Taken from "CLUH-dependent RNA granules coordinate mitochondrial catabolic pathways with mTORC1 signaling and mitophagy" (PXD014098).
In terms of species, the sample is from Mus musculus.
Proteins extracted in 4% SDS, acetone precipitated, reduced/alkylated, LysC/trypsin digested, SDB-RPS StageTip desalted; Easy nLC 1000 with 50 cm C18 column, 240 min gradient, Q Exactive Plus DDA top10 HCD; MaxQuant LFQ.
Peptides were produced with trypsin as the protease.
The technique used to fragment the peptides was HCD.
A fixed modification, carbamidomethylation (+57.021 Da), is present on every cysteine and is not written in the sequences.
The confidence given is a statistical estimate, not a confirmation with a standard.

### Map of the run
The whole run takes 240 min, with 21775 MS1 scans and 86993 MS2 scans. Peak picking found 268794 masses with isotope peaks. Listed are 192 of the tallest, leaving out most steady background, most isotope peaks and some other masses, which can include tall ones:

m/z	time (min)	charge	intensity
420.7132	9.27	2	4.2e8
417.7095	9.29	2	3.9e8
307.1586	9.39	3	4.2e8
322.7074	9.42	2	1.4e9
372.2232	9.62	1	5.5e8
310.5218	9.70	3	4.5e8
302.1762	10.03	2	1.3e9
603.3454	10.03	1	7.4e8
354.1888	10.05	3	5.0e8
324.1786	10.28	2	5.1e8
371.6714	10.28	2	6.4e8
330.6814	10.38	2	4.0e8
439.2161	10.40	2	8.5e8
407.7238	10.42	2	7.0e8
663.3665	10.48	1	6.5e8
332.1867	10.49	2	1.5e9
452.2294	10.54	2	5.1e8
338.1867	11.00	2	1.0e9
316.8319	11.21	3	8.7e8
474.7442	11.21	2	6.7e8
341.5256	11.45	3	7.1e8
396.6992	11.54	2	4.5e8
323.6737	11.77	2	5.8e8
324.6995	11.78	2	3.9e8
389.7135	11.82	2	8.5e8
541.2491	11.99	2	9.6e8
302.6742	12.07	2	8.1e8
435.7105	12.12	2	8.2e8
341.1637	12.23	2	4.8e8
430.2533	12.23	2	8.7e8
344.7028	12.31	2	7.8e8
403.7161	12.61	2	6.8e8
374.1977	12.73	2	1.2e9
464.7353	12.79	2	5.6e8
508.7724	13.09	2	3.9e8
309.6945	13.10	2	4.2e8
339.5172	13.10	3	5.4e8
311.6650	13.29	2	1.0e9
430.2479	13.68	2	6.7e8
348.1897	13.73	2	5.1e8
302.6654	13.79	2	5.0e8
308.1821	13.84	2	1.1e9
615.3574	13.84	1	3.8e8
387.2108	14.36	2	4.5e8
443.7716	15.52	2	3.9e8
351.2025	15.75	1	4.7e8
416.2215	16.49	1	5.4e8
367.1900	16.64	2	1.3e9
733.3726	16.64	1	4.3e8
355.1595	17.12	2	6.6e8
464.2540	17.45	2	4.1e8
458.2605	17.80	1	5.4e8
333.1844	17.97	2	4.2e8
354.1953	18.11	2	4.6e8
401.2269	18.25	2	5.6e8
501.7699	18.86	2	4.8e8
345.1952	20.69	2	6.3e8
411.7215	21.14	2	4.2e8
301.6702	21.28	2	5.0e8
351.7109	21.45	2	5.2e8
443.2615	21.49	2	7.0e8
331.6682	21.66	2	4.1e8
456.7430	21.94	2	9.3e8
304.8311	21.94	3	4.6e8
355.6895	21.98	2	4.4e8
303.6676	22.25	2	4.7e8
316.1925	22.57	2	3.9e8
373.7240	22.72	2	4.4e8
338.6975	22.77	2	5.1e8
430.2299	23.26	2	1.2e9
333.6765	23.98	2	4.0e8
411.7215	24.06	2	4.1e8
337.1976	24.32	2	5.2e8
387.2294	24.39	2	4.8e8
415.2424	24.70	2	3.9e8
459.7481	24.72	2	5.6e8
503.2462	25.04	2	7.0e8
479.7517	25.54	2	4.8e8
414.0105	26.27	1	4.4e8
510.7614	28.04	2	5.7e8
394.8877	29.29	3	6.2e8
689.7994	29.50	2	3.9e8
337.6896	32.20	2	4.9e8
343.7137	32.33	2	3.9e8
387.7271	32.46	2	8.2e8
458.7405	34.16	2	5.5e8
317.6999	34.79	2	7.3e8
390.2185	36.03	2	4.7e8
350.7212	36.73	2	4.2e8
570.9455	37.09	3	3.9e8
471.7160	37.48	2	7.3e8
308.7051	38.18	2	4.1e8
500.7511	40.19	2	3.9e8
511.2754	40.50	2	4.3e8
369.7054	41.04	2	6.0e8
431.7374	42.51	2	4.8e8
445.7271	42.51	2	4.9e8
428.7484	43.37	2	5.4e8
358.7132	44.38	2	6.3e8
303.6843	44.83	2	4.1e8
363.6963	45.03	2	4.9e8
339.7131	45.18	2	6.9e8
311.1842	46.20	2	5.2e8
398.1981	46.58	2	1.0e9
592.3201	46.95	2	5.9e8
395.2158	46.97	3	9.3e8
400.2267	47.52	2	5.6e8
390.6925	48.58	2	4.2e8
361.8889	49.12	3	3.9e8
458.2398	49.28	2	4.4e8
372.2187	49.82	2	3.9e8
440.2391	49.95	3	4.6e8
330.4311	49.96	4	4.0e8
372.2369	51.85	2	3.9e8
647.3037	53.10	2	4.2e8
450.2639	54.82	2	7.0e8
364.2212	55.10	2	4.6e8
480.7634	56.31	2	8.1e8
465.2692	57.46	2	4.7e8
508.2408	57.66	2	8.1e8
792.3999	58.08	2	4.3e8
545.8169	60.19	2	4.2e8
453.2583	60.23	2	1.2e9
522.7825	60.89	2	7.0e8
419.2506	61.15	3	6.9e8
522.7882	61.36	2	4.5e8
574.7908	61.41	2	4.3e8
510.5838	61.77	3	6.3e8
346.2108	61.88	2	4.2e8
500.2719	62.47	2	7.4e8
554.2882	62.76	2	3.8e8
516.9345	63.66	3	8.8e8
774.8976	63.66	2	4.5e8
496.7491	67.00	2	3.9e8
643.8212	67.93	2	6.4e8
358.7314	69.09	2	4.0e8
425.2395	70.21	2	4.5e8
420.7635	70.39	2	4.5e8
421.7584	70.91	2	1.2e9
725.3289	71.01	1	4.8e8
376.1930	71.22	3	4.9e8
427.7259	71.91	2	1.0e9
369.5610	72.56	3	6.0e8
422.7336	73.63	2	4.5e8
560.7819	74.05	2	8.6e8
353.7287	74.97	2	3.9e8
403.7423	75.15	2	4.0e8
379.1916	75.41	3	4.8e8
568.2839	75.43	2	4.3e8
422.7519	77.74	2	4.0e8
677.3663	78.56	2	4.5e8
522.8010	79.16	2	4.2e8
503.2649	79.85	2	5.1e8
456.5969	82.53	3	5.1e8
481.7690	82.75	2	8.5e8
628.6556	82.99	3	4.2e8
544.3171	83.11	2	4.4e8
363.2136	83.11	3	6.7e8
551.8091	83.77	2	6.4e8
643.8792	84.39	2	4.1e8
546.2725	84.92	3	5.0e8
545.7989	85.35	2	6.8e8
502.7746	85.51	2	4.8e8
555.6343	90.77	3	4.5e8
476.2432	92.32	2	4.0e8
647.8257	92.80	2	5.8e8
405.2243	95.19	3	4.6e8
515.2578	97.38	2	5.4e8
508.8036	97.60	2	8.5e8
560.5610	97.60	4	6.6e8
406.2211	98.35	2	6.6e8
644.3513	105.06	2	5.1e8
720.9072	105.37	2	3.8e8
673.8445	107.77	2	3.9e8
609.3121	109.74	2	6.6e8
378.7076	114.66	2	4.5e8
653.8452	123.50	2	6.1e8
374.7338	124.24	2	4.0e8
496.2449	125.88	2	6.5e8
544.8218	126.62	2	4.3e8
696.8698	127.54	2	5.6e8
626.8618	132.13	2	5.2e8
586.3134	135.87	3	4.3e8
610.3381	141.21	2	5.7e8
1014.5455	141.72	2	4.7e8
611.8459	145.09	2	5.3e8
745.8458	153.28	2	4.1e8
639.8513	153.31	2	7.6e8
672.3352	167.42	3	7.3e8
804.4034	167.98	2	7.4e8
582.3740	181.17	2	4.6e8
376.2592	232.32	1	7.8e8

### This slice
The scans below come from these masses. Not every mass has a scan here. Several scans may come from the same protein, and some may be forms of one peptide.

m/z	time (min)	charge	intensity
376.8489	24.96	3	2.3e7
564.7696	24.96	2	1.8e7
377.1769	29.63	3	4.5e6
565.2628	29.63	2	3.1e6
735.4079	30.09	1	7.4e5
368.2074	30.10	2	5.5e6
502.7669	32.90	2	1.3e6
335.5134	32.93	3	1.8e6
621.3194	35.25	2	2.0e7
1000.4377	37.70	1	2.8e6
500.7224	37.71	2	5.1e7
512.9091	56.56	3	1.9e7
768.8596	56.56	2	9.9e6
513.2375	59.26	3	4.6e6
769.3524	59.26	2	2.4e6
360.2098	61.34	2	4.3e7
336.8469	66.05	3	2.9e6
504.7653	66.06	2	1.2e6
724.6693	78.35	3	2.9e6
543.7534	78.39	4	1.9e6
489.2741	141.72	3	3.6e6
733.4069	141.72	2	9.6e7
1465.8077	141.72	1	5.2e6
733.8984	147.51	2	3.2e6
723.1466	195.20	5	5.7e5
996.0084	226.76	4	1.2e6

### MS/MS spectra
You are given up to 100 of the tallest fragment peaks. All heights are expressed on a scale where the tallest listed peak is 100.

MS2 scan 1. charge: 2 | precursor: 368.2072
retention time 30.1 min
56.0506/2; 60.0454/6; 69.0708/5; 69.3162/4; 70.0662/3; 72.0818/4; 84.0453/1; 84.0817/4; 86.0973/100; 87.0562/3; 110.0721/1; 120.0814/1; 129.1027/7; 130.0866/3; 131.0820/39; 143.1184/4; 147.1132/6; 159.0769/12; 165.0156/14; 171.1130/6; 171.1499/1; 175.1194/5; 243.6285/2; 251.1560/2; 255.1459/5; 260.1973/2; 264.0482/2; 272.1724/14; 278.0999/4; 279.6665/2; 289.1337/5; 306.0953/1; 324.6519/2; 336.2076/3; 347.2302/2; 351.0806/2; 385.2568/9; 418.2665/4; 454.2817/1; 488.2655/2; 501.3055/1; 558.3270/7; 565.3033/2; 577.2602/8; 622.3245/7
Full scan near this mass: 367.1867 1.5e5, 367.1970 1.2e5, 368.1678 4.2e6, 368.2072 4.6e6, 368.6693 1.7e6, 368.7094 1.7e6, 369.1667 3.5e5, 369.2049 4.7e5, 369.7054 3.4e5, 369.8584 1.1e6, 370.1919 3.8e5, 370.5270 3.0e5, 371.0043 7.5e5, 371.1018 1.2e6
Explained peaks: 147.1132 is y1; 260.1973 is y2; 347.2302 is y3; 418.2665 is y4; 565.3033 is y5; 622.3245 is y6; 171.1130 is b2; 129.1027 is y1-18; 130.0866 is y1-17; 501.3055 is y5-64; 558.3270 is y6-64; 143.1184 is a2; 336.2076 is p-64^2; 131.0820 is int. AS-28; 159.0769 is int. AS; 60.0454 is imm(S); 84.0817 is imm(K-17); 86.0973 is imm(L/I)
Top candidate: IGM[Oxidation]ASLK (prob. 99%)

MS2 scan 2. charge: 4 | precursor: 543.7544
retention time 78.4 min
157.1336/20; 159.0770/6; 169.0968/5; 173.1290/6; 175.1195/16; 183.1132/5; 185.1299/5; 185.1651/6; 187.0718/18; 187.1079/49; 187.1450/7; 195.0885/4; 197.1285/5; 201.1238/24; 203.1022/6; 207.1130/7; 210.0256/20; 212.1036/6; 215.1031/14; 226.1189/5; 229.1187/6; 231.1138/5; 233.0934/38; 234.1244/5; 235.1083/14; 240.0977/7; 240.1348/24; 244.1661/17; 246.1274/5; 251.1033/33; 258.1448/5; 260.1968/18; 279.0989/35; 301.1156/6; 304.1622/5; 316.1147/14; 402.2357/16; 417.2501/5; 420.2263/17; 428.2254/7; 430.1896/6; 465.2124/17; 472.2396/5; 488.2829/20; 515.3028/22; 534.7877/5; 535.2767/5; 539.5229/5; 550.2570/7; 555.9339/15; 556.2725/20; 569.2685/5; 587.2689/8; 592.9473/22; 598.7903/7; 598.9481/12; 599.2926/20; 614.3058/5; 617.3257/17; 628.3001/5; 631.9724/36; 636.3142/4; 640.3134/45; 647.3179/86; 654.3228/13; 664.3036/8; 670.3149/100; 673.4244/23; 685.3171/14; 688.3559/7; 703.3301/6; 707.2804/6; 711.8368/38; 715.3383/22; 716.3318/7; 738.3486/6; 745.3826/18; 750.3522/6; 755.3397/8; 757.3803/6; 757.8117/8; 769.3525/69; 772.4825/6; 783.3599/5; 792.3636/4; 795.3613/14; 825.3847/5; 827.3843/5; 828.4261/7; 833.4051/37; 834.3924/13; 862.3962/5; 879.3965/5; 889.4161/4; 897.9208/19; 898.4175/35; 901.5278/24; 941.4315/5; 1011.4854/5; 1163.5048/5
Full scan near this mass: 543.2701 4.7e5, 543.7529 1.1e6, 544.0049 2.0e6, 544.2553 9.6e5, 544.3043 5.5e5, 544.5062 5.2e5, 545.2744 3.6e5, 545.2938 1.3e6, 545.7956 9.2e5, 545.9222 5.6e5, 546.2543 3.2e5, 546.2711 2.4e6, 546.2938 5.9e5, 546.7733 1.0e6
Explained peaks: 260.1968 is y2; 420.2263 is y3; 640.3134 is y5; 755.3397 is y6; 598.7903 is y10^2; 647.3179 is y11^2; 711.8368 is y12^2; 769.3525 is y13^2; 833.4051 is y14^2; 555.9339 is y14^3; 897.9208 is y15^2; 598.9481 is y15^3; 631.9724 is y16^3; 670.3149 is y17^3; 279.0989 is b2; 795.3613 is b14^2; 703.3301 is y12-17^2; 889.4161 is y15-17^2; 251.1033 is a2; 159.0770 is int. DA-28; 187.0718 is int. DA; 187.1079 is int. DV-28; 197.1285 is int. PV; 201.1238 is int. VE-28; 215.1031 is int. DV; 229.1187 is int. VE; 240.1348 is int. EK-18; 258.1448 is int. EK; 472.2396 is int. DVEK; 654.3228 is int. PVRDAN[Deamidated]; 556.2725 is y14^3 iso1; 898.4175 is y15^2 iso1
Top candidate: YDVEKDEPVRDAN[Deamidated]GYCIK (prob. 99%)

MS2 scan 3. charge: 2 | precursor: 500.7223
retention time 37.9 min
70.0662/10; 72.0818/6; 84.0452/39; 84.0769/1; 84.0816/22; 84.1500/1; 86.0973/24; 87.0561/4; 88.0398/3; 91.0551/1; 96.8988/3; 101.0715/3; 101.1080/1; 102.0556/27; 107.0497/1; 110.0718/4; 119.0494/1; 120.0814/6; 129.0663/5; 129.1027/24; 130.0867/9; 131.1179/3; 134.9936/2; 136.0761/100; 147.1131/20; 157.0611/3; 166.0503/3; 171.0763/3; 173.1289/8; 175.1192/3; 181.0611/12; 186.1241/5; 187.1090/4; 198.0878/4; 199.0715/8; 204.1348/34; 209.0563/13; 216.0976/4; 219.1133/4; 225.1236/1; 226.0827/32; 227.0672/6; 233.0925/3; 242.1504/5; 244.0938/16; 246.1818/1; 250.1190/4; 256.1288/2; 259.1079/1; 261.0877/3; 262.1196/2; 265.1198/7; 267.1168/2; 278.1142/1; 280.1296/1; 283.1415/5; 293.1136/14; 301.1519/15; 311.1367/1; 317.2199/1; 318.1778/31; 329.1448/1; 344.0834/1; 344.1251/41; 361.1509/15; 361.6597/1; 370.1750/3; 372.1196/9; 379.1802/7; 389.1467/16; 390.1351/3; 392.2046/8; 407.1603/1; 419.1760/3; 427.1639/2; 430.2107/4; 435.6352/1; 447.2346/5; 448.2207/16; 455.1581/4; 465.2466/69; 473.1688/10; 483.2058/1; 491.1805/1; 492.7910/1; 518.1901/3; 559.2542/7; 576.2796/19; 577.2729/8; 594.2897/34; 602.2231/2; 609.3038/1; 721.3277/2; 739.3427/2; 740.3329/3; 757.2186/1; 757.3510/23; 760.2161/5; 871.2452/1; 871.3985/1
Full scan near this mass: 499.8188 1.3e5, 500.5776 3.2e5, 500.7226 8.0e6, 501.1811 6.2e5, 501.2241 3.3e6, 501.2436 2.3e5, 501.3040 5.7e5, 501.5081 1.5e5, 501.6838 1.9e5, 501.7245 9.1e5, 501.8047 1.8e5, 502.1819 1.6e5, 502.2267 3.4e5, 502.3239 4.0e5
Explained peaks: 147.1131 is y1; 204.1348 is y2; 318.1778 is y3; 465.2466 is y4; 594.2897 is y5; 757.3510 is y6; 379.1802 is y6^2; 871.3985 is y7; 244.0938 is b2; 407.1603 is b3; 129.1027 is y1-18; 130.0867 is y1-17; 186.1241 is y2-18; 187.1090 is y2-17; 301.1519 is y3-17; 447.2346 is y4-18; 448.2207 is y4-17; 576.2796 is y5-18; 739.3427 is y6-18; 740.3329 is y6-17; 370.1750 is y6-18^2; 226.0827 is b2-18; 227.0672 is b2-17; 389.1467 is b3-18; 390.1351 is b3-17; 518.1901 is b4-18; 102.0556 is a1; 216.0976 is a2; 250.1190 is int. NY-28; 262.1196 is int. FN; 265.1198 is int. YE-28; 278.1142 is int. NY; 293.1136 is int. YE; 84.0452 is imm(E-18); 84.0816 is imm(K-17); 87.0561 is imm(N); 101.1080 is imm(K); 120.0814 is imm(F); 136.0761 is imm(Y)
Top candidate: ENYEFNGK (prob. 99%)

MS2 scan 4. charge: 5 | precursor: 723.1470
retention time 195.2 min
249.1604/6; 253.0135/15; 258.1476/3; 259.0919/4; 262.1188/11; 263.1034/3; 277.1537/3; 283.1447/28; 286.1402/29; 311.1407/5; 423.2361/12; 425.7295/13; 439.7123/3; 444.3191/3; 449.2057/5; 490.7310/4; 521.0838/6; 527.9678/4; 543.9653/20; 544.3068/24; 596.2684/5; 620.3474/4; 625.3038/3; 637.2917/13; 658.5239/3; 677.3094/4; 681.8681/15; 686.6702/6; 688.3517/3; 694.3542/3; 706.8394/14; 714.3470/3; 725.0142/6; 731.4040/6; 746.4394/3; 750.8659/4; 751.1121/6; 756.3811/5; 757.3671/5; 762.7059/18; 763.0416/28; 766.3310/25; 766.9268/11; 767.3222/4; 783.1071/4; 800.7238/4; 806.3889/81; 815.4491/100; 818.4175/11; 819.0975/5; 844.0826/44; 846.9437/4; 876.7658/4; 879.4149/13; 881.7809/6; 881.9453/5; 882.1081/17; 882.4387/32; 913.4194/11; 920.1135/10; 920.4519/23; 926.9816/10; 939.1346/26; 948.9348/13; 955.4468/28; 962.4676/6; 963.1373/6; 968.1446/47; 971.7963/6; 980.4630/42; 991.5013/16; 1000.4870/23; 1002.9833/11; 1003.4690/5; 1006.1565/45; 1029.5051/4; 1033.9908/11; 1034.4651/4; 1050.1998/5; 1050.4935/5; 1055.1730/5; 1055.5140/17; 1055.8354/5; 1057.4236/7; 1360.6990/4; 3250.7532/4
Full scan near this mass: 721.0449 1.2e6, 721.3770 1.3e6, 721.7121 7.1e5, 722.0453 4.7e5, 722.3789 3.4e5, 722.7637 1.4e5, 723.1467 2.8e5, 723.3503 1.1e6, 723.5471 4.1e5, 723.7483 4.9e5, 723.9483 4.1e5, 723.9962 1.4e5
Explained peaks: 423.2361 is y3; 694.3542 is y6; 425.7295 is y7^2; 625.3038 is y10^2; 706.8394 is y11^2; 756.3811 is y12^2; 1029.5051 is y16^2; 686.6702 is y16^3; 725.0142 is y17^3; 762.7059 is y18^3; 806.3889 is y19^3; 844.0826 is y20^3; 881.7809 is y21^3; 920.1135 is y22^3; 939.1346 is y23^3; 968.1446 is y24^3; 1006.1565 is y25^3; 1055.1730 is y26^3; 286.1402 is b3; 449.2057 is b4; 596.2684 is b5; 258.1476 is a3; 763.0416 is y18^3 iso1; 882.1081 is y21^3 iso1; 882.4387 is y21^3 iso2; 920.4519 is y22^3 iso1; 1055.5140 is y26^3 iso1
Top candidate: GDIYFNSGDLLMIDRENFVYFHDRVGDTFR (prob. 99%)

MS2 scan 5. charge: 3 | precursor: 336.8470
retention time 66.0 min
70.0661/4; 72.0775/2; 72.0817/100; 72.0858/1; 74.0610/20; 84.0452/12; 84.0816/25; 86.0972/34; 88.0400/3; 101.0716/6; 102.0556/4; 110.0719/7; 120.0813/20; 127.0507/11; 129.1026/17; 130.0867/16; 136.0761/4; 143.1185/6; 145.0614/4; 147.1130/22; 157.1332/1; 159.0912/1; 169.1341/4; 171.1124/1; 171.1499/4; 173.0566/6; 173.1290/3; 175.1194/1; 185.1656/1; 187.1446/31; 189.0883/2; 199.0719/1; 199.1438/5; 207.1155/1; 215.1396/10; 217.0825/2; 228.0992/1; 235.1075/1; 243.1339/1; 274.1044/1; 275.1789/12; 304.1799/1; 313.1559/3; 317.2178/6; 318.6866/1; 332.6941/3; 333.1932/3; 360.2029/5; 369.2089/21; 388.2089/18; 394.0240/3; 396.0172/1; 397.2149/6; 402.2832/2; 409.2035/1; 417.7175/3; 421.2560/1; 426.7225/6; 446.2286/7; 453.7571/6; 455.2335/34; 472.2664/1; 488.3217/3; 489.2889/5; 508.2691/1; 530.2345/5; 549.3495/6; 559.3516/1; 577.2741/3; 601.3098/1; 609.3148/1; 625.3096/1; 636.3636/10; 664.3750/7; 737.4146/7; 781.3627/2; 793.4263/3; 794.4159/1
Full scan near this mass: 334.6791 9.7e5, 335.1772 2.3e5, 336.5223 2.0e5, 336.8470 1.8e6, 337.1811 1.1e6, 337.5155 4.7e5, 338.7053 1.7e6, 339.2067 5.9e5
Explained peaks: 147.1130 is y1; 74.0610 is y1^2; 333.1932 is y2; 636.3636 is y4; 318.6866 is y4^2; 737.4146 is y5; 369.2089 is y5^2; 426.7225 is y6^2; 455.2335 is y7^2; 130.0867 is y1-17; 472.2664 is y3-17; 360.2029 is y5-18^2; 417.7175 is y6-18^2; 446.2286 is y7-18^2; 129.1026 is a2; 145.0614 is int. GD-28; 173.0566 is int. GD; 189.0883 is int. DT-28; 199.0719 is int. DT-18; 217.0825 is int. DT; 274.1044 is int. GDT; 304.1799 is int. FR; 72.0817 is imm(V); 84.0816 is imm(K-17); 88.0400 is imm(D); 120.0813 is imm(F); 159.0912 is imm(W)
Top candidate: VGDTFRWK (prob. 99%)
Another precursor seems to contribute: TLEDFRVK [z=3] - 215.1396 is b2; 402.2832 is y3; 549.3495 is y4; 664.3750 is y5; 793.4263 is y6

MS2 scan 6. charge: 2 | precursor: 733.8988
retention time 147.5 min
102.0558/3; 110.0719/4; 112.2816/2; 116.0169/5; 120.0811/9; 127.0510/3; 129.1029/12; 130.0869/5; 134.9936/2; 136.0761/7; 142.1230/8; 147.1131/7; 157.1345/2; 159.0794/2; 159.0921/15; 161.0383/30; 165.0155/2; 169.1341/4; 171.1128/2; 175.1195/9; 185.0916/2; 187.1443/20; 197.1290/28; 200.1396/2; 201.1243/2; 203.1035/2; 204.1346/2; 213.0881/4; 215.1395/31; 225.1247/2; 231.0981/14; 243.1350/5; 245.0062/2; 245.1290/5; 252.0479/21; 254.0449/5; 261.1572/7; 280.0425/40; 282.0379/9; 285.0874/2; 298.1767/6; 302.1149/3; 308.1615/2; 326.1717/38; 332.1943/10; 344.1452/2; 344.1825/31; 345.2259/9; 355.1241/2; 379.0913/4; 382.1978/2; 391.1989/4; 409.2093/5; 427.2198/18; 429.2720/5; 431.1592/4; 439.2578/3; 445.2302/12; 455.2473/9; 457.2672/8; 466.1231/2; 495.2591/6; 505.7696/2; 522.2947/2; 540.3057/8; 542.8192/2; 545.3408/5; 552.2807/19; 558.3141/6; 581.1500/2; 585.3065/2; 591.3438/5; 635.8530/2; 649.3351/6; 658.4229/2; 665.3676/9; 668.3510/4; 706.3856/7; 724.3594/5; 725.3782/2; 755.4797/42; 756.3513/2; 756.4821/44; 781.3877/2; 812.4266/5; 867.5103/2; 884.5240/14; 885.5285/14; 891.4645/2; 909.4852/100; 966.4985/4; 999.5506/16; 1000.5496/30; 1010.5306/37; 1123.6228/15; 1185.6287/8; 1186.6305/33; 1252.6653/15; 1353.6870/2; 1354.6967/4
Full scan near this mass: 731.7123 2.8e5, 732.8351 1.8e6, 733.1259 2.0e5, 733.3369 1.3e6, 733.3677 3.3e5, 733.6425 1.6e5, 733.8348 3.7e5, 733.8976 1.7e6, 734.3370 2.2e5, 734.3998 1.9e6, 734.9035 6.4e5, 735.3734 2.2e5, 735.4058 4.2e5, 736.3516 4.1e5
Explained peaks: 147.1131 is y1; 204.1346 is y2; 261.1572 is y3; 332.1943 is y4; 495.2591 is y5; 552.2807 is y6; 665.3676 is y7; 812.4266 is y8; 909.4852 is y9; 455.2473 is y9^2; 1010.5306 is y10; 505.7696 is y10^2; 1123.6228 is y11; 1252.6653 is y12; 215.1395 is b2; 344.1825 is b3; 457.2672 is b4; 558.3141 is b5; 129.1029 is y1-18; 130.0869 is y1-17; 668.3510 is y13-18^2; 197.1290 is b2-18; 326.1717 is b3-18; 439.2578 is b4-18; 540.3057 is b5-18; 187.1443 is a2; 429.2720 is a4; 725.3782 is p-17^2; 171.1128 is int. IG; 203.1035 is int. TQ[Deamidated]-28; 213.0881 is int. TQ[Deamidated]-18; 231.0981 is int. TQ[Deamidated]; 243.1350 is int. Q[Deamidated]L; 245.1290 is int. PF; 445.2302 is int. TQ[Deamidated]LT; 649.3351 is int. PFIGYA; 120.0811 is imm(F); 136.0761 is imm(Y)
Top candidate: ITQ[Deamidated]LTPFIGYAGGK (prob. 99%)

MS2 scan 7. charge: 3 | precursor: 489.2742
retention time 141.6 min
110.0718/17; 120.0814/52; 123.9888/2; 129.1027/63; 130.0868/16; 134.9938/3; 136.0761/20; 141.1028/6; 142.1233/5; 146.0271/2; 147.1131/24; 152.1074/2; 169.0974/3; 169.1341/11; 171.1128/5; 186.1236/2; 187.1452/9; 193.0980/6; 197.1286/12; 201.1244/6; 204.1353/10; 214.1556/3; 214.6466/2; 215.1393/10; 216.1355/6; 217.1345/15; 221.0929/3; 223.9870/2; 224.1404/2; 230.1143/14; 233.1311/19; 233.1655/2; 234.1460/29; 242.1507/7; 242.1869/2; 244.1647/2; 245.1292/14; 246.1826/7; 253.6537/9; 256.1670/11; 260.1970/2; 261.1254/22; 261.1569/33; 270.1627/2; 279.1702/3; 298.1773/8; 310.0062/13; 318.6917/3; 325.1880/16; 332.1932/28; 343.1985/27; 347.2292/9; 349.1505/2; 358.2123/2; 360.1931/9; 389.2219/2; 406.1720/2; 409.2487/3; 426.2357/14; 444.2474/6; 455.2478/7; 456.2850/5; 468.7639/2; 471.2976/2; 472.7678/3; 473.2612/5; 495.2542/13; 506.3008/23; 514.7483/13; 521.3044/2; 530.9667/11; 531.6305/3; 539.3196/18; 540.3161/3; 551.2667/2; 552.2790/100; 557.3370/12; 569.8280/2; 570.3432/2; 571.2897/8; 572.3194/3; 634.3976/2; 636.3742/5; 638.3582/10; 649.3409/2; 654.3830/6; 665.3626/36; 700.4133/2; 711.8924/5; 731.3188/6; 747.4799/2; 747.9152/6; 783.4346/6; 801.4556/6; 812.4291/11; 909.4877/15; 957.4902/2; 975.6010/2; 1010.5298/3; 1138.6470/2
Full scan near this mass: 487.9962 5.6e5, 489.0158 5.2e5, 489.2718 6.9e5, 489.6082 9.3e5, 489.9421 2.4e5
Compared with scan 6, the neutral mass is about 0.98 Da lighter. Shared peaks include that scan's y4, y5, y6, y7, y8, y9, y9^2 and y10. Shifted by that mass: that scan's b3 to 343.1985, b4 to 456.2850, b5 to 557.3370.
Explained peaks: 147.1131 is y1; 204.1353 is y2; 261.1569 is y3; 332.1932 is y4; 495.2542 is y5; 552.2790 is y6; 665.3626 is y7; 812.4291 is y8; 909.4877 is y9; 455.2478 is y9^2; 1010.5298 is y10; 215.1393 is b2; 343.1985 is b3; 456.2850 is b4; 557.3370 is b5; 654.3830 is b6; 801.4556 is b7; 129.1027 is y1-18; 130.0868 is y1-17; 186.1236 is y2-18; 197.1286 is b2-18; 325.1880 is b3-18; 539.3196 is b5-18; 636.3742 is b6-18; 783.4346 is b7-18; 187.1452 is a2; 171.1128 is int. IG; 193.0980 is int. GY-28; 214.1556 is int. QL-28; 217.1345 is int. PF-28; 221.0929 is int. GY; 230.1143 is int. TQ; 242.1507 is int. QL; 245.1292 is int. PF; 349.1505 is int. GYAG; 358.2123 is int. PFI; 444.2474 is int. TQLT; 120.0814 is imm(F); 136.0761 is imm(Y)
Top candidate: ITQLTPFIGYAGGK (prob. 99%)
Another precursor seems to contribute: M[Oxidation]LTPAFHYDILKPYVK [z=4] - 246.1826 is y2; 261.1254 is b2; 409.2487 is y3; 506.3008 is y4; 634.3976 is y5; 747.4799 is y6; 1138.6470 is y9

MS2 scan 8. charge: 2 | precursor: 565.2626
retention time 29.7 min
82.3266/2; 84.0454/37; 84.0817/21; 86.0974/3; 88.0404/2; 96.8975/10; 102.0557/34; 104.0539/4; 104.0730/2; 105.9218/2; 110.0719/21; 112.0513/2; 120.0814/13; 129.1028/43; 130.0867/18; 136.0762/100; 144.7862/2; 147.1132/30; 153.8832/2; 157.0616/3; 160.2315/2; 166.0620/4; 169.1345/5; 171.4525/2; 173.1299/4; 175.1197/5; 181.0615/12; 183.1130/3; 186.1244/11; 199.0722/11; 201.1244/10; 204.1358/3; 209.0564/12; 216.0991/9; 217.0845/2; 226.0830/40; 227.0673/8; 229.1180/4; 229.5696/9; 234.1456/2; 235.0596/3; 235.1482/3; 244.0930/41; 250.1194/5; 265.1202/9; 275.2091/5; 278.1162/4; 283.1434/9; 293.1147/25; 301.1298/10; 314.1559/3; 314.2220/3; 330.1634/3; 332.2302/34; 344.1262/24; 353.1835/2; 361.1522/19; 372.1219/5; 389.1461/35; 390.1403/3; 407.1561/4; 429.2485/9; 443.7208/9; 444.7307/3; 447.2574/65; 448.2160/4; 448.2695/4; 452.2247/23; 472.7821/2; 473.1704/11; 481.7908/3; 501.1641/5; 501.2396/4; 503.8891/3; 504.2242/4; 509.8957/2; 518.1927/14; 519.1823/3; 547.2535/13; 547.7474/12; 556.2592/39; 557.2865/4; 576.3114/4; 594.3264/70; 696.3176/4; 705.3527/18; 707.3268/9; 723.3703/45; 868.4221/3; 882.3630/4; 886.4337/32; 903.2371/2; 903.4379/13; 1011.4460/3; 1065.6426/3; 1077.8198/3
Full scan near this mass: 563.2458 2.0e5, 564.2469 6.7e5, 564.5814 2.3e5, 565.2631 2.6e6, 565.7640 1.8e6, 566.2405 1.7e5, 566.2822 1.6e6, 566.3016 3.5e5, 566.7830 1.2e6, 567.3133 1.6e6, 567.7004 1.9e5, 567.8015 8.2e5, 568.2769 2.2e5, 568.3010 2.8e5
Compared with scan 3, this peptide measures about 129.08 Da heavier. Shared peaks include scan 3's b2, b3 and y1. Moved by the same mass, divided by the ion's charge: scan 3's y3 to 447.2574 (y4 here), y4 to 594.3264 (y5 here), y5 to 723.3703 (y6 here), y6 to 886.4337 (y7 here), y6^2 to 443.7208 (y7^2 here).
Explained peaks: 147.1132 is y1; 275.2091 is y2; 332.2302 is y3; 447.2574 is y4; 594.3264 is y5; 723.3703 is y6; 886.4337 is y7; 443.7208 is y7^2; 244.0930 is b2; 407.1561 is b3; 129.1028 is y1-18; 130.0867 is y1-17; 314.2220 is y3-18; 429.2485 is y4-18; 705.3527 is y6-18; 353.1835 is y6-18^2; 868.4221 is y7-18; 226.0830 is b2-18; 227.0673 is b2-17; 389.1461 is b3-18; 518.1927 is b4-18; 102.0557 is a1; 216.0991 is a2; 556.2592 is p-18^2; 186.1244 is int. GK; 250.1194 is int. NY-28; 265.1202 is int. YE-28; 278.1162 is int. NY; 293.1147 is int. YE; 84.0454 is imm(E-18); 84.0817 is imm(K-17); 120.0814 is imm(F); 136.0762 is imm(Y)
Top candidate: ENYEFN[Deamidated]GKK (prob. 99%)

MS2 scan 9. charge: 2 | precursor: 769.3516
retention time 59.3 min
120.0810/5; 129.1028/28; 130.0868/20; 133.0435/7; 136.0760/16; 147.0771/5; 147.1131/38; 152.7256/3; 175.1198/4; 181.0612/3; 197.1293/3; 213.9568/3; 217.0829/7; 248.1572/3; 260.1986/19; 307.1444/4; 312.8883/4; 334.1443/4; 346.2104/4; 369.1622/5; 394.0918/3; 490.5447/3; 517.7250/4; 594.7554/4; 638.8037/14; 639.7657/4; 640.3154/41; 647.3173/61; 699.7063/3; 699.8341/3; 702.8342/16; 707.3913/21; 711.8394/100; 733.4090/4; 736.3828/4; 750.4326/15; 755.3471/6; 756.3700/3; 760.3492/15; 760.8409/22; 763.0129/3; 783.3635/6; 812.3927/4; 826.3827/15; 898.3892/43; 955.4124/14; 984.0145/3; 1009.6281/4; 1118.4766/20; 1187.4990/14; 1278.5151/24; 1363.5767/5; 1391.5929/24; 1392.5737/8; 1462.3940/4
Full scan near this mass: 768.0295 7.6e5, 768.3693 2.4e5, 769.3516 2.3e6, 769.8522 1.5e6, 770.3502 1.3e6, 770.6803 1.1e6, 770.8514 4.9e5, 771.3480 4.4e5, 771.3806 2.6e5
Against scan 2, this peptide measures about 634.30 Da lighter. The peaks in common include scan 2's y2, y5, y6, y11^2 and y12^2.
Explained peaks: 147.1131 is y1; 260.1986 is y2; 640.3154 is y5; 755.3471 is y6; 826.3827 is y7; 647.3173 is y11^2; 711.8394 is y12^2; 783.3635 is b7; 898.3892 is b8; 955.4124 is b9; 1118.4766 is b10; 1278.5151 is b11; 639.7657 is b11^2; 1391.5929 is b12; 129.1028 is y1-18; 130.0868 is y1-17; 638.8037 is y11-17^2; 702.8342 is y12-18^2; 217.0829 is a2; 760.3492 is p-18^2; 760.8409 is p-17^2; 197.1293 is int. PV; 133.0435 is imm(C(cam)); 136.0760 is imm(Y)
Top candidate: DEPVRDAN[Deamidated]GYCIK (prob. 99%)

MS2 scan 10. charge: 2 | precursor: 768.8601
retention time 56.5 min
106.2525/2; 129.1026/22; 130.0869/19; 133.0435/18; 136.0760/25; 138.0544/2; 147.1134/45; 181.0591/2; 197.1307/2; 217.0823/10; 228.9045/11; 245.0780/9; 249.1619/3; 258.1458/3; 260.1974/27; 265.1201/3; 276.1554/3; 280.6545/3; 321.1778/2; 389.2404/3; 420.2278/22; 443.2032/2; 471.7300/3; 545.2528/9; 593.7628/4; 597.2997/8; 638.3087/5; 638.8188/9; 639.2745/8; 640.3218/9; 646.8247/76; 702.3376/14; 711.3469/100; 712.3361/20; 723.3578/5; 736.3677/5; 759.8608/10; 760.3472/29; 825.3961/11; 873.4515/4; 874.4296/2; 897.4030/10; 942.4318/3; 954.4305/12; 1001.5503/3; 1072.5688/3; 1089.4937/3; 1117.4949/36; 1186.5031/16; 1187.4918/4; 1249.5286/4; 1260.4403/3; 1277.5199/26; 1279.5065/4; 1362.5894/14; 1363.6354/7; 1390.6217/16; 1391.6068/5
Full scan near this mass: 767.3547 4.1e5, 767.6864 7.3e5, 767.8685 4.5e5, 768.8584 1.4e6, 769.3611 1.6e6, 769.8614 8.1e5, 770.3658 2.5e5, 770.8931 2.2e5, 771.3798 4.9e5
Against scan 9, this peptide measures about 0.98 Da lighter. Shared peaks include that scan's y1, y2 and y5. Shifted by that mass, divided by the ion's charge: scan 9's b8 to 897.4030, b9 to 954.4305, b10 to 1117.4949, b11 to 1277.5199, b11^2 to 639.2745.
Explained peaks: 147.1134 is y1; 260.1974 is y2; 420.2278 is y3; 640.3218 is y5; 825.3961 is y7; 646.8247 is y11^2; 711.3469 is y12^2; 245.0780 is b2; 597.2997 is b5; 712.3361 is b6; 897.4030 is b8; 954.4305 is b9; 1117.4949 is b10; 1277.5199 is b11; 639.2745 is b11^2; 1390.6217 is b12; 129.1026 is y1-18; 130.0869 is y1-17; 638.3087 is y11-17^2; 702.3376 is y12-18^2; 217.0823 is a2; 1089.4937 is a10; 1249.5286 is a11; 759.8608 is p-18^2; 760.3472 is p-17^2; 197.1307 is int. PV; 133.0435 is imm(C(cam)); 136.0760 is imm(Y)
Top candidate: DEPVRDANGYCIK (prob. 99%)

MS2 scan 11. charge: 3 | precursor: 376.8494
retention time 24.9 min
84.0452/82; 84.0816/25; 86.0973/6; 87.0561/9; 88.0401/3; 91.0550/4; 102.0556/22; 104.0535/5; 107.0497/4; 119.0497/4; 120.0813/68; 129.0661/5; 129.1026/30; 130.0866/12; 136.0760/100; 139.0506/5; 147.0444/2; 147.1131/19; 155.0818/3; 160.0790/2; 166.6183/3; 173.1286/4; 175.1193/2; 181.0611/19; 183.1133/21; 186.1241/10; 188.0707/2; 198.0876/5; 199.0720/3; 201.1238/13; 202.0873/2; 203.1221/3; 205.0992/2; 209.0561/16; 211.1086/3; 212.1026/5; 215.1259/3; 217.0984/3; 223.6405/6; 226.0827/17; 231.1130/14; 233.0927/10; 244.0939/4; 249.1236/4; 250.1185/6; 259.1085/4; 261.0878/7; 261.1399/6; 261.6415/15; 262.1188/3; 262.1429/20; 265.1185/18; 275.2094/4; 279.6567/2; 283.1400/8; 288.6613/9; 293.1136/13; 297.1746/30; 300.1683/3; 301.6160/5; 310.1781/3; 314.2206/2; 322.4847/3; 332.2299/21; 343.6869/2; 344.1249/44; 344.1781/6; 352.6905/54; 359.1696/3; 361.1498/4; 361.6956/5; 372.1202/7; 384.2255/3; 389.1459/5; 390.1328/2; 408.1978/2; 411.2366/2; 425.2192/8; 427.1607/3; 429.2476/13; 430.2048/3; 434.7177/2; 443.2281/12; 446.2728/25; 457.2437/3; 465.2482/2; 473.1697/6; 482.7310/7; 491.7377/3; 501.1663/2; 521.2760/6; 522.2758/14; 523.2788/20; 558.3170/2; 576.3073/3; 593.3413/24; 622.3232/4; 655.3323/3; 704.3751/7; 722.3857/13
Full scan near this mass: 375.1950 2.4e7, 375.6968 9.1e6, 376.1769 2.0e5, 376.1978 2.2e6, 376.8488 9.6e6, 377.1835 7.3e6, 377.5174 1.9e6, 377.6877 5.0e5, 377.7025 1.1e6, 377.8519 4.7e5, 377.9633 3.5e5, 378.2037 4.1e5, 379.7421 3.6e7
Compared with scan 8, the neutral mass is about 0.98 Da lighter. Recurring here: scan 8's b2, y1, y2 and y3. Shifted by that mass, divided by the ion's charge: that scan's y4 to 446.2728, y5 to 593.3413, y6 to 722.3857, y7^2 to 443.2281.
Explained peaks: 147.1131 is y1; 275.2094 is y2; 332.2299 is y3; 166.6183 is y3^2; 446.2728 is y4; 223.6405 is y4^2; 593.3413 is y5; 297.1746 is y5^2; 722.3857 is y6; 361.6956 is y6^2; 443.2281 is y7^2; 244.0939 is b2; 129.1026 is y1-18; 130.0866 is y1-17; 314.2206 is y3-18; 429.2476 is y4-17; 215.1259 is y4-17^2; 288.6613 is y5-17^2; 704.3751 is y6-18; 352.6905 is y6-18^2; 434.7177 is y7-17^2; 491.7377 is y8-17^2; 226.0827 is b2-18; 389.1459 is b3-18; 390.1328 is b3-17; 102.0556 is a1; 186.1241 is int. GK; 262.1188 is int. FN; 265.1185 is int. YE-28; 293.1136 is int. YE; 300.1683 is int. NGK; 84.0452 is imm(E-18); 84.0816 is imm(K-17); 87.0561 is imm(N); 120.0813 is imm(F); 136.0760 is imm(Y)
Top candidate: ENYEFNGKK (prob. 99%)

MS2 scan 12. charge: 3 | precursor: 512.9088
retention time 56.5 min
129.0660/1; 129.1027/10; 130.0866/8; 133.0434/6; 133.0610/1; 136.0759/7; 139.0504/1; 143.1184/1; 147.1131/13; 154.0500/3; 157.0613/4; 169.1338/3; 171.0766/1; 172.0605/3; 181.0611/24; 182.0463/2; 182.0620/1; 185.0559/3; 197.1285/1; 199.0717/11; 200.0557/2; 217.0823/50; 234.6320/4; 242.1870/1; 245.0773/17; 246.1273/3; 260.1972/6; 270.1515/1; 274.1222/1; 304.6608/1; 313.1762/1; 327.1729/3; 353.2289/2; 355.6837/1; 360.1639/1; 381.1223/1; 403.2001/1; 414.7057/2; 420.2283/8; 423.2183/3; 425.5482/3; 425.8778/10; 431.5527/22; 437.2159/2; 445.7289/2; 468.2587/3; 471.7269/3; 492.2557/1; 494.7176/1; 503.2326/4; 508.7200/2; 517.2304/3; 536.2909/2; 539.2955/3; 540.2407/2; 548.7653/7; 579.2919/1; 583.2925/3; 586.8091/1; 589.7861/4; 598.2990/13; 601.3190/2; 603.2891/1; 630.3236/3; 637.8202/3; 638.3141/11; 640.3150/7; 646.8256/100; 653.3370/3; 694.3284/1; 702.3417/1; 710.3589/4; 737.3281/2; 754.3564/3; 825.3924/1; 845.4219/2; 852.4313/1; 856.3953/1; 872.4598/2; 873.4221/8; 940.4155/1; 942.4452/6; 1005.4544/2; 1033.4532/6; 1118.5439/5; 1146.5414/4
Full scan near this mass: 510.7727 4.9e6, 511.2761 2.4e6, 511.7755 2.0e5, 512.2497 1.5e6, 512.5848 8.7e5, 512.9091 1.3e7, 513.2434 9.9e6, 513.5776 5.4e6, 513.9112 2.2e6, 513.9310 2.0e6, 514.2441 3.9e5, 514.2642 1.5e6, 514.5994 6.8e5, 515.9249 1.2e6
Same neutral mass as scan 10, in a different charge state and at about the same time. The peaks in common include scan 10's b2, y1, y2, y3, y5, y7 and y11^2.
Explained peaks: 147.1131 is y1; 260.1972 is y2; 420.2283 is y3; 583.2925 is y4; 640.3150 is y5; 754.3564 is y6; 825.3924 is y7; 940.4155 is y8; 548.7653 is y9^2; 598.2990 is y10^2; 646.8256 is y11^2; 431.5527 is y11^3; 245.0773 is b2; 129.1027 is y1-18; 130.0866 is y1-17; 242.1870 is y2-18; 403.2001 is y3-17; 737.3281 is y6-17; 589.7861 is y10-17^2; 637.8202 is y11-18^2; 638.3141 is y11-17^2; 702.3417 is y12-18^2; 579.2919 is b5-18; 217.0823 is a2; 169.1338 is int. PV-28; 197.1285 is int. PV; 246.1273 is int. CI-28; 274.1222 is int. CI; 353.2289 is int. PVR; 381.1223 is int. GYC; 468.2587 is int. PVRD; 539.2955 is int. PVRDA; 653.3370 is int. PVRDAN; 133.0434 is imm(C(cam)); 136.0759 is imm(Y)
Top candidate: DEPVRDANGYCIK (prob. 99%)

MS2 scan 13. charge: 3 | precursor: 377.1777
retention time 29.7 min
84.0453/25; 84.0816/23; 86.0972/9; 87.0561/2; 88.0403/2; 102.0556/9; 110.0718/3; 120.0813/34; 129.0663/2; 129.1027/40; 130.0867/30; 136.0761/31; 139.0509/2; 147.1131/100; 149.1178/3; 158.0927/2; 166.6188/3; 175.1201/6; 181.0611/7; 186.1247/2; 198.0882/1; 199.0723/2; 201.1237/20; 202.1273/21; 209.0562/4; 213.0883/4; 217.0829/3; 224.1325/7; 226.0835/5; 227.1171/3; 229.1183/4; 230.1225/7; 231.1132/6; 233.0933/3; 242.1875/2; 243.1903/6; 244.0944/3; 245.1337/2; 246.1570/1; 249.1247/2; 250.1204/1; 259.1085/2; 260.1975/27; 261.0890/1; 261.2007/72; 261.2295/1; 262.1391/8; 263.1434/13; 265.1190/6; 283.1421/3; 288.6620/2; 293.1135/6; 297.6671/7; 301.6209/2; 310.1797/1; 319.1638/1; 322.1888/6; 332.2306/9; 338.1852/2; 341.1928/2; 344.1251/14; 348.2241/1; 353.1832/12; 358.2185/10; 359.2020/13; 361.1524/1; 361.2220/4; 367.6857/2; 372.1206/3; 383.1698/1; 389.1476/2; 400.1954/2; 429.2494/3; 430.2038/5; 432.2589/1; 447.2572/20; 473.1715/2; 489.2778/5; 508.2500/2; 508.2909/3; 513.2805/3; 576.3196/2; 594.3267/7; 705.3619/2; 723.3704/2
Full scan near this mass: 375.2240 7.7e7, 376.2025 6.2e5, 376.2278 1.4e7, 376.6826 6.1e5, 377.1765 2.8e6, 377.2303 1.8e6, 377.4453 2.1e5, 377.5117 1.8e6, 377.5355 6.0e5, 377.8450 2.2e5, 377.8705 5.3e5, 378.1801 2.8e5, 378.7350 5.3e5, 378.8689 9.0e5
The same neutral mass as scan 8, in a different charge state and at about the same time. Shared peaks include that scan's b2, y1, y3, y4, y5 and y6.
Explained peaks: 147.1131 is y1; 332.2306 is y3; 166.6188 is y3^2; 447.2572 is y4; 224.1325 is y4^2; 594.3267 is y5; 297.6671 is y5^2; 723.3704 is y6; 244.0944 is b2; 129.1027 is y1-18; 130.0867 is y1-17; 429.2494 is y4-18; 705.3619 is y6-18; 353.1832 is y6-18^2; 226.0835 is b2-18; 389.1476 is b3-18; 102.0556 is a1; 84.0453 is imm(E-18); 84.0816 is imm(K-17); 87.0561 is imm(N); 120.0813 is imm(F); 136.0761 is imm(Y)
Top candidate: ENYEFN[Deamidated]GKK (prob. 99%)

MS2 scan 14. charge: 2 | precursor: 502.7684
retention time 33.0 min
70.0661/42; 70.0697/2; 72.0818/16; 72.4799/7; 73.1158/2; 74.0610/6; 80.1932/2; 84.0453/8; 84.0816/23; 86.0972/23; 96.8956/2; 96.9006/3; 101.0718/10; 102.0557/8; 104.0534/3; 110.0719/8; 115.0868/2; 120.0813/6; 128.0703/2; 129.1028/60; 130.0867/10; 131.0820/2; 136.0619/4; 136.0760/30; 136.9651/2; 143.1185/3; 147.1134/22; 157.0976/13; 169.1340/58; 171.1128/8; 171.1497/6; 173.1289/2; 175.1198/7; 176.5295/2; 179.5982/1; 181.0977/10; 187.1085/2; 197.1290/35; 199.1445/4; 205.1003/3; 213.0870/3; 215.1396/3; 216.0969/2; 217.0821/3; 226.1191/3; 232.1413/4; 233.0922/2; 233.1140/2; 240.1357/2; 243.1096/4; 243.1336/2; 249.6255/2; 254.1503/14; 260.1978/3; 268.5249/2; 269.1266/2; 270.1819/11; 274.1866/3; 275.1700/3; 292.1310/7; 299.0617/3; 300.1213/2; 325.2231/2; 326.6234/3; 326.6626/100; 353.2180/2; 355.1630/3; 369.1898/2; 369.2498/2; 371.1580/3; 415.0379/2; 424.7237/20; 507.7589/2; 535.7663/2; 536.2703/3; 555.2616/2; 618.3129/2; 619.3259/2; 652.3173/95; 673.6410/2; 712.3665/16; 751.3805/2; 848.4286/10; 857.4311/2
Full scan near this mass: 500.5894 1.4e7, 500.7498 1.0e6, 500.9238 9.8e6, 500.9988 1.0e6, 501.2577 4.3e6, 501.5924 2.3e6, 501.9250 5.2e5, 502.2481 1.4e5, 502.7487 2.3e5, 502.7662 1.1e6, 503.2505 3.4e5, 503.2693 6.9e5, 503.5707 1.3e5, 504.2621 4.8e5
Explained peaks: 175.1198 is y1; 232.1413 is y2; 555.2616 is y5; 652.3173 is y6; 326.6626 is y6^2; 751.3805 is y7; 848.4286 is y8; 424.7237 is y8^2; 157.0976 is b2; 254.1503 is b3; 353.2180 is b4; 269.1266 is y5-18^2; 129.1028 is a2; 325.2231 is a4; 169.1340 is int. VP-28; 197.1290 is int. VP; 70.0661 is imm(P); 72.0818 is imm(V); 84.0453 is imm(E-18); 102.0557 is imm(E); 110.0719 is imm(H)
Top candidate: GVPVPGHEGR (prob. 98%)

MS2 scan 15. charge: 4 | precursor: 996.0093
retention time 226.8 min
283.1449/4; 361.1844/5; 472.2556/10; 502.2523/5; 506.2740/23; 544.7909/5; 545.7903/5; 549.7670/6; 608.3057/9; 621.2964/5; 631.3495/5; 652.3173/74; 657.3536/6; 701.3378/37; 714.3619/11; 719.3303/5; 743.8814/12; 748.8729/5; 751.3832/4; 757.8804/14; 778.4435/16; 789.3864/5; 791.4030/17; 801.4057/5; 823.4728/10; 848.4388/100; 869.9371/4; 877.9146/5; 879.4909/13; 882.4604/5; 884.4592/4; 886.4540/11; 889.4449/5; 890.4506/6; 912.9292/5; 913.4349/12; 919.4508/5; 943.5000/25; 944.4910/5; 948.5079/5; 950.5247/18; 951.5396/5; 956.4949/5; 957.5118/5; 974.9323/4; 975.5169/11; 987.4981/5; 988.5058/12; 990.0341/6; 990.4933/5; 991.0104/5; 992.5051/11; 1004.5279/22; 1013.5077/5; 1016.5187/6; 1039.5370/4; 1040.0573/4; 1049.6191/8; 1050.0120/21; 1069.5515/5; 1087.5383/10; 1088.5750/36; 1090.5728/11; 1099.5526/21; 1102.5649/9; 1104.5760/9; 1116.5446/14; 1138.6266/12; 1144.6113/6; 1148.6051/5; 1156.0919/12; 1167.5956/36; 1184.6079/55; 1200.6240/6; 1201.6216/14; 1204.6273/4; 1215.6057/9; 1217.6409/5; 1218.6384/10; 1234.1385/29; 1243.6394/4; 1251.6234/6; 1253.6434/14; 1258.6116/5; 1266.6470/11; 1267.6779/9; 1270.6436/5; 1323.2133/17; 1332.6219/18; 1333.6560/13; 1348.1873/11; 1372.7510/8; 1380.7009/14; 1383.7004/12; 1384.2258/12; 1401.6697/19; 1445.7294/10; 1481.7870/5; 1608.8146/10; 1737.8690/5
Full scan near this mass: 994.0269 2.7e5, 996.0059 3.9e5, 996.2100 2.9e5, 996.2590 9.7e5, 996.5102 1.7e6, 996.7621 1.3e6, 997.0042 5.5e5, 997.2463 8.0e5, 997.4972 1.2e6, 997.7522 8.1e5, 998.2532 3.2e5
Relative to scan 14, this peptide measures about 2976.49 Da heavier. The peaks in common include scan 14's y6, y7 and y8.
Explained peaks: 361.1844 is y3; 652.3173 is y6; 751.3832 is y7; 848.4388 is y8; 1004.5279 is y10; 1167.5956 is y11; 1266.6470 is y12; 1380.7009 is y13; 1608.8146 is y15; 1737.8690 is y16; 992.5051 is y18^2; 1050.0120 is y19^2; 1099.5526 is y20^2; 1156.0919 is y21^2; 1184.6079 is y22^2; 1234.1385 is y23^2; 1348.1873 is y25^2; 1383.7004 is y26^2; 714.3619 is b6; 886.4540 is b8; 987.4981 is b9; 1116.5446 is b10; 1215.6057 is b11; 608.3057 is b11^2; 1401.6697 is b13; 701.3378 is b13^2; 757.8804 is b14^2; 1251.6234 is b23^2; 549.7670 is b10-18^2; 748.8729 is b14-18^2; 991.0104 is b19-17^2
Top candidate: WKGENVATTEVADIVGLVDFVEEVNVYGVPVPGHEGR (prob. 99%)

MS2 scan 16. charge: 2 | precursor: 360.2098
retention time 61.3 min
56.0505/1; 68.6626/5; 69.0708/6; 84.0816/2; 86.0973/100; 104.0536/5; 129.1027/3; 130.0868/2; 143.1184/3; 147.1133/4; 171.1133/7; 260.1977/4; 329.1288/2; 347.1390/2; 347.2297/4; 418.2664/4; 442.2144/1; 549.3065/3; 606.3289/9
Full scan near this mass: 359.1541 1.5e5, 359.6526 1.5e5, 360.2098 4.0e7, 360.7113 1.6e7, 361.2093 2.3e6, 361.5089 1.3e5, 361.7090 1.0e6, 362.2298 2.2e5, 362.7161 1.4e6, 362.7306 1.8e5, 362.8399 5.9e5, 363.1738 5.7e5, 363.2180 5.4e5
Against scan 1, the neutral mass is about 15.99 Da lighter. The peaks in common include that scan's b2, y1, y2, y3 and y4. Moved by the same mass: scan 1's y5 to 549.3065, y6 to 606.3289.
Explained peaks: 147.1133 is y1; 260.1977 is y2; 347.2297 is y3; 418.2664 is y4; 549.3065 is y5; 606.3289 is y6; 171.1133 is b2; 129.1027 is y1-18; 130.0868 is y1-17; 442.2144 is b5-18; 143.1184 is a2; 347.1390 is int. GMAS; 84.0816 is imm(K-17); 86.0973 is imm(L/I); 104.0536 is imm(M)
Top candidate: IGMASLK (prob. 99%)

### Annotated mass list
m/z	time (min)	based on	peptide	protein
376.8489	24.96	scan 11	ENYEFNGKK	Slc27a2
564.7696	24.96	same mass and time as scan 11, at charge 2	ENYEFNGKK	Slc27a2
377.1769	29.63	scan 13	ENYEFN[Deamidated]GKK	Slc27a2
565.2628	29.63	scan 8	ENYEFN[Deamidated]GKK	Slc27a2
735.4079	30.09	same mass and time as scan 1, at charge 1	IGM[Oxidation]ASLK	Slc27a2
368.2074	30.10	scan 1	IGM[Oxidation]ASLK	Slc27a2
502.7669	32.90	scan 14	GVPVPGHEGR	Slc27a2
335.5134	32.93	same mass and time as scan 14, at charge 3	GVPVPGHEGR	Slc27a2
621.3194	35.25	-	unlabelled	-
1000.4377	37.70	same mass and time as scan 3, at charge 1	ENYEFNGK	Slc27a2
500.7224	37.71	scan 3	ENYEFNGK	Slc27a2
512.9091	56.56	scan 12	DEPVRDANGYCIK	Slc27a2
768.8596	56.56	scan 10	DEPVRDANGYCIK	Slc27a2
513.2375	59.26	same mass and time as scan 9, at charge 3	DEPVRDAN[Deamidated]GYCIK	Slc27a2
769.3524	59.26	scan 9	DEPVRDAN[Deamidated]GYCIK	Slc27a2
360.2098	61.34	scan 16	IGMASLK	Slc27a2
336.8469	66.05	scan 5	VGDTFRWK	Slc27a2
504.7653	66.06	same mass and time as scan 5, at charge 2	VGDTFRWK	Slc27a2
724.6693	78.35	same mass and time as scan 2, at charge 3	YDVEKDEPVRDAN[Deamidated]GYCIK	Slc27a2
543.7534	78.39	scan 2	YDVEKDEPVRDAN[Deamidated]GYCIK	Slc27a2
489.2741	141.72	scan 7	ITQLTPFIGYAGGK	Slc27a2
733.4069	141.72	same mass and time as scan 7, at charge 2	ITQLTPFIGYAGGK	Slc27a2
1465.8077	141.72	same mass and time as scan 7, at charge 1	ITQLTPFIGYAGGK	Slc27a2
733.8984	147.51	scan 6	ITQ[Deamidated]LTPFIGYAGGK	Slc27a2
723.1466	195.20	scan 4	GDIYFNSGDLLMIDRENFVYFHDRVGDTFR	Slc27a2
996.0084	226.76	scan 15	WKGENVATTEVADIVGLVDFVEEVNVYGVPVPGHEGR	Slc27a2

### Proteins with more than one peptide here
- Scans 1, 2, 3, 4, 5, 6, 7, 8, 9, 10, 11, 12, 13, 14, 15 and 16: 10 peptides of Long-chain fatty acid transport protein 2 (Slc27a2, O35488). These scans cover residues 399-416, 429-442, 457-530 and 533-541 of its 620 residues.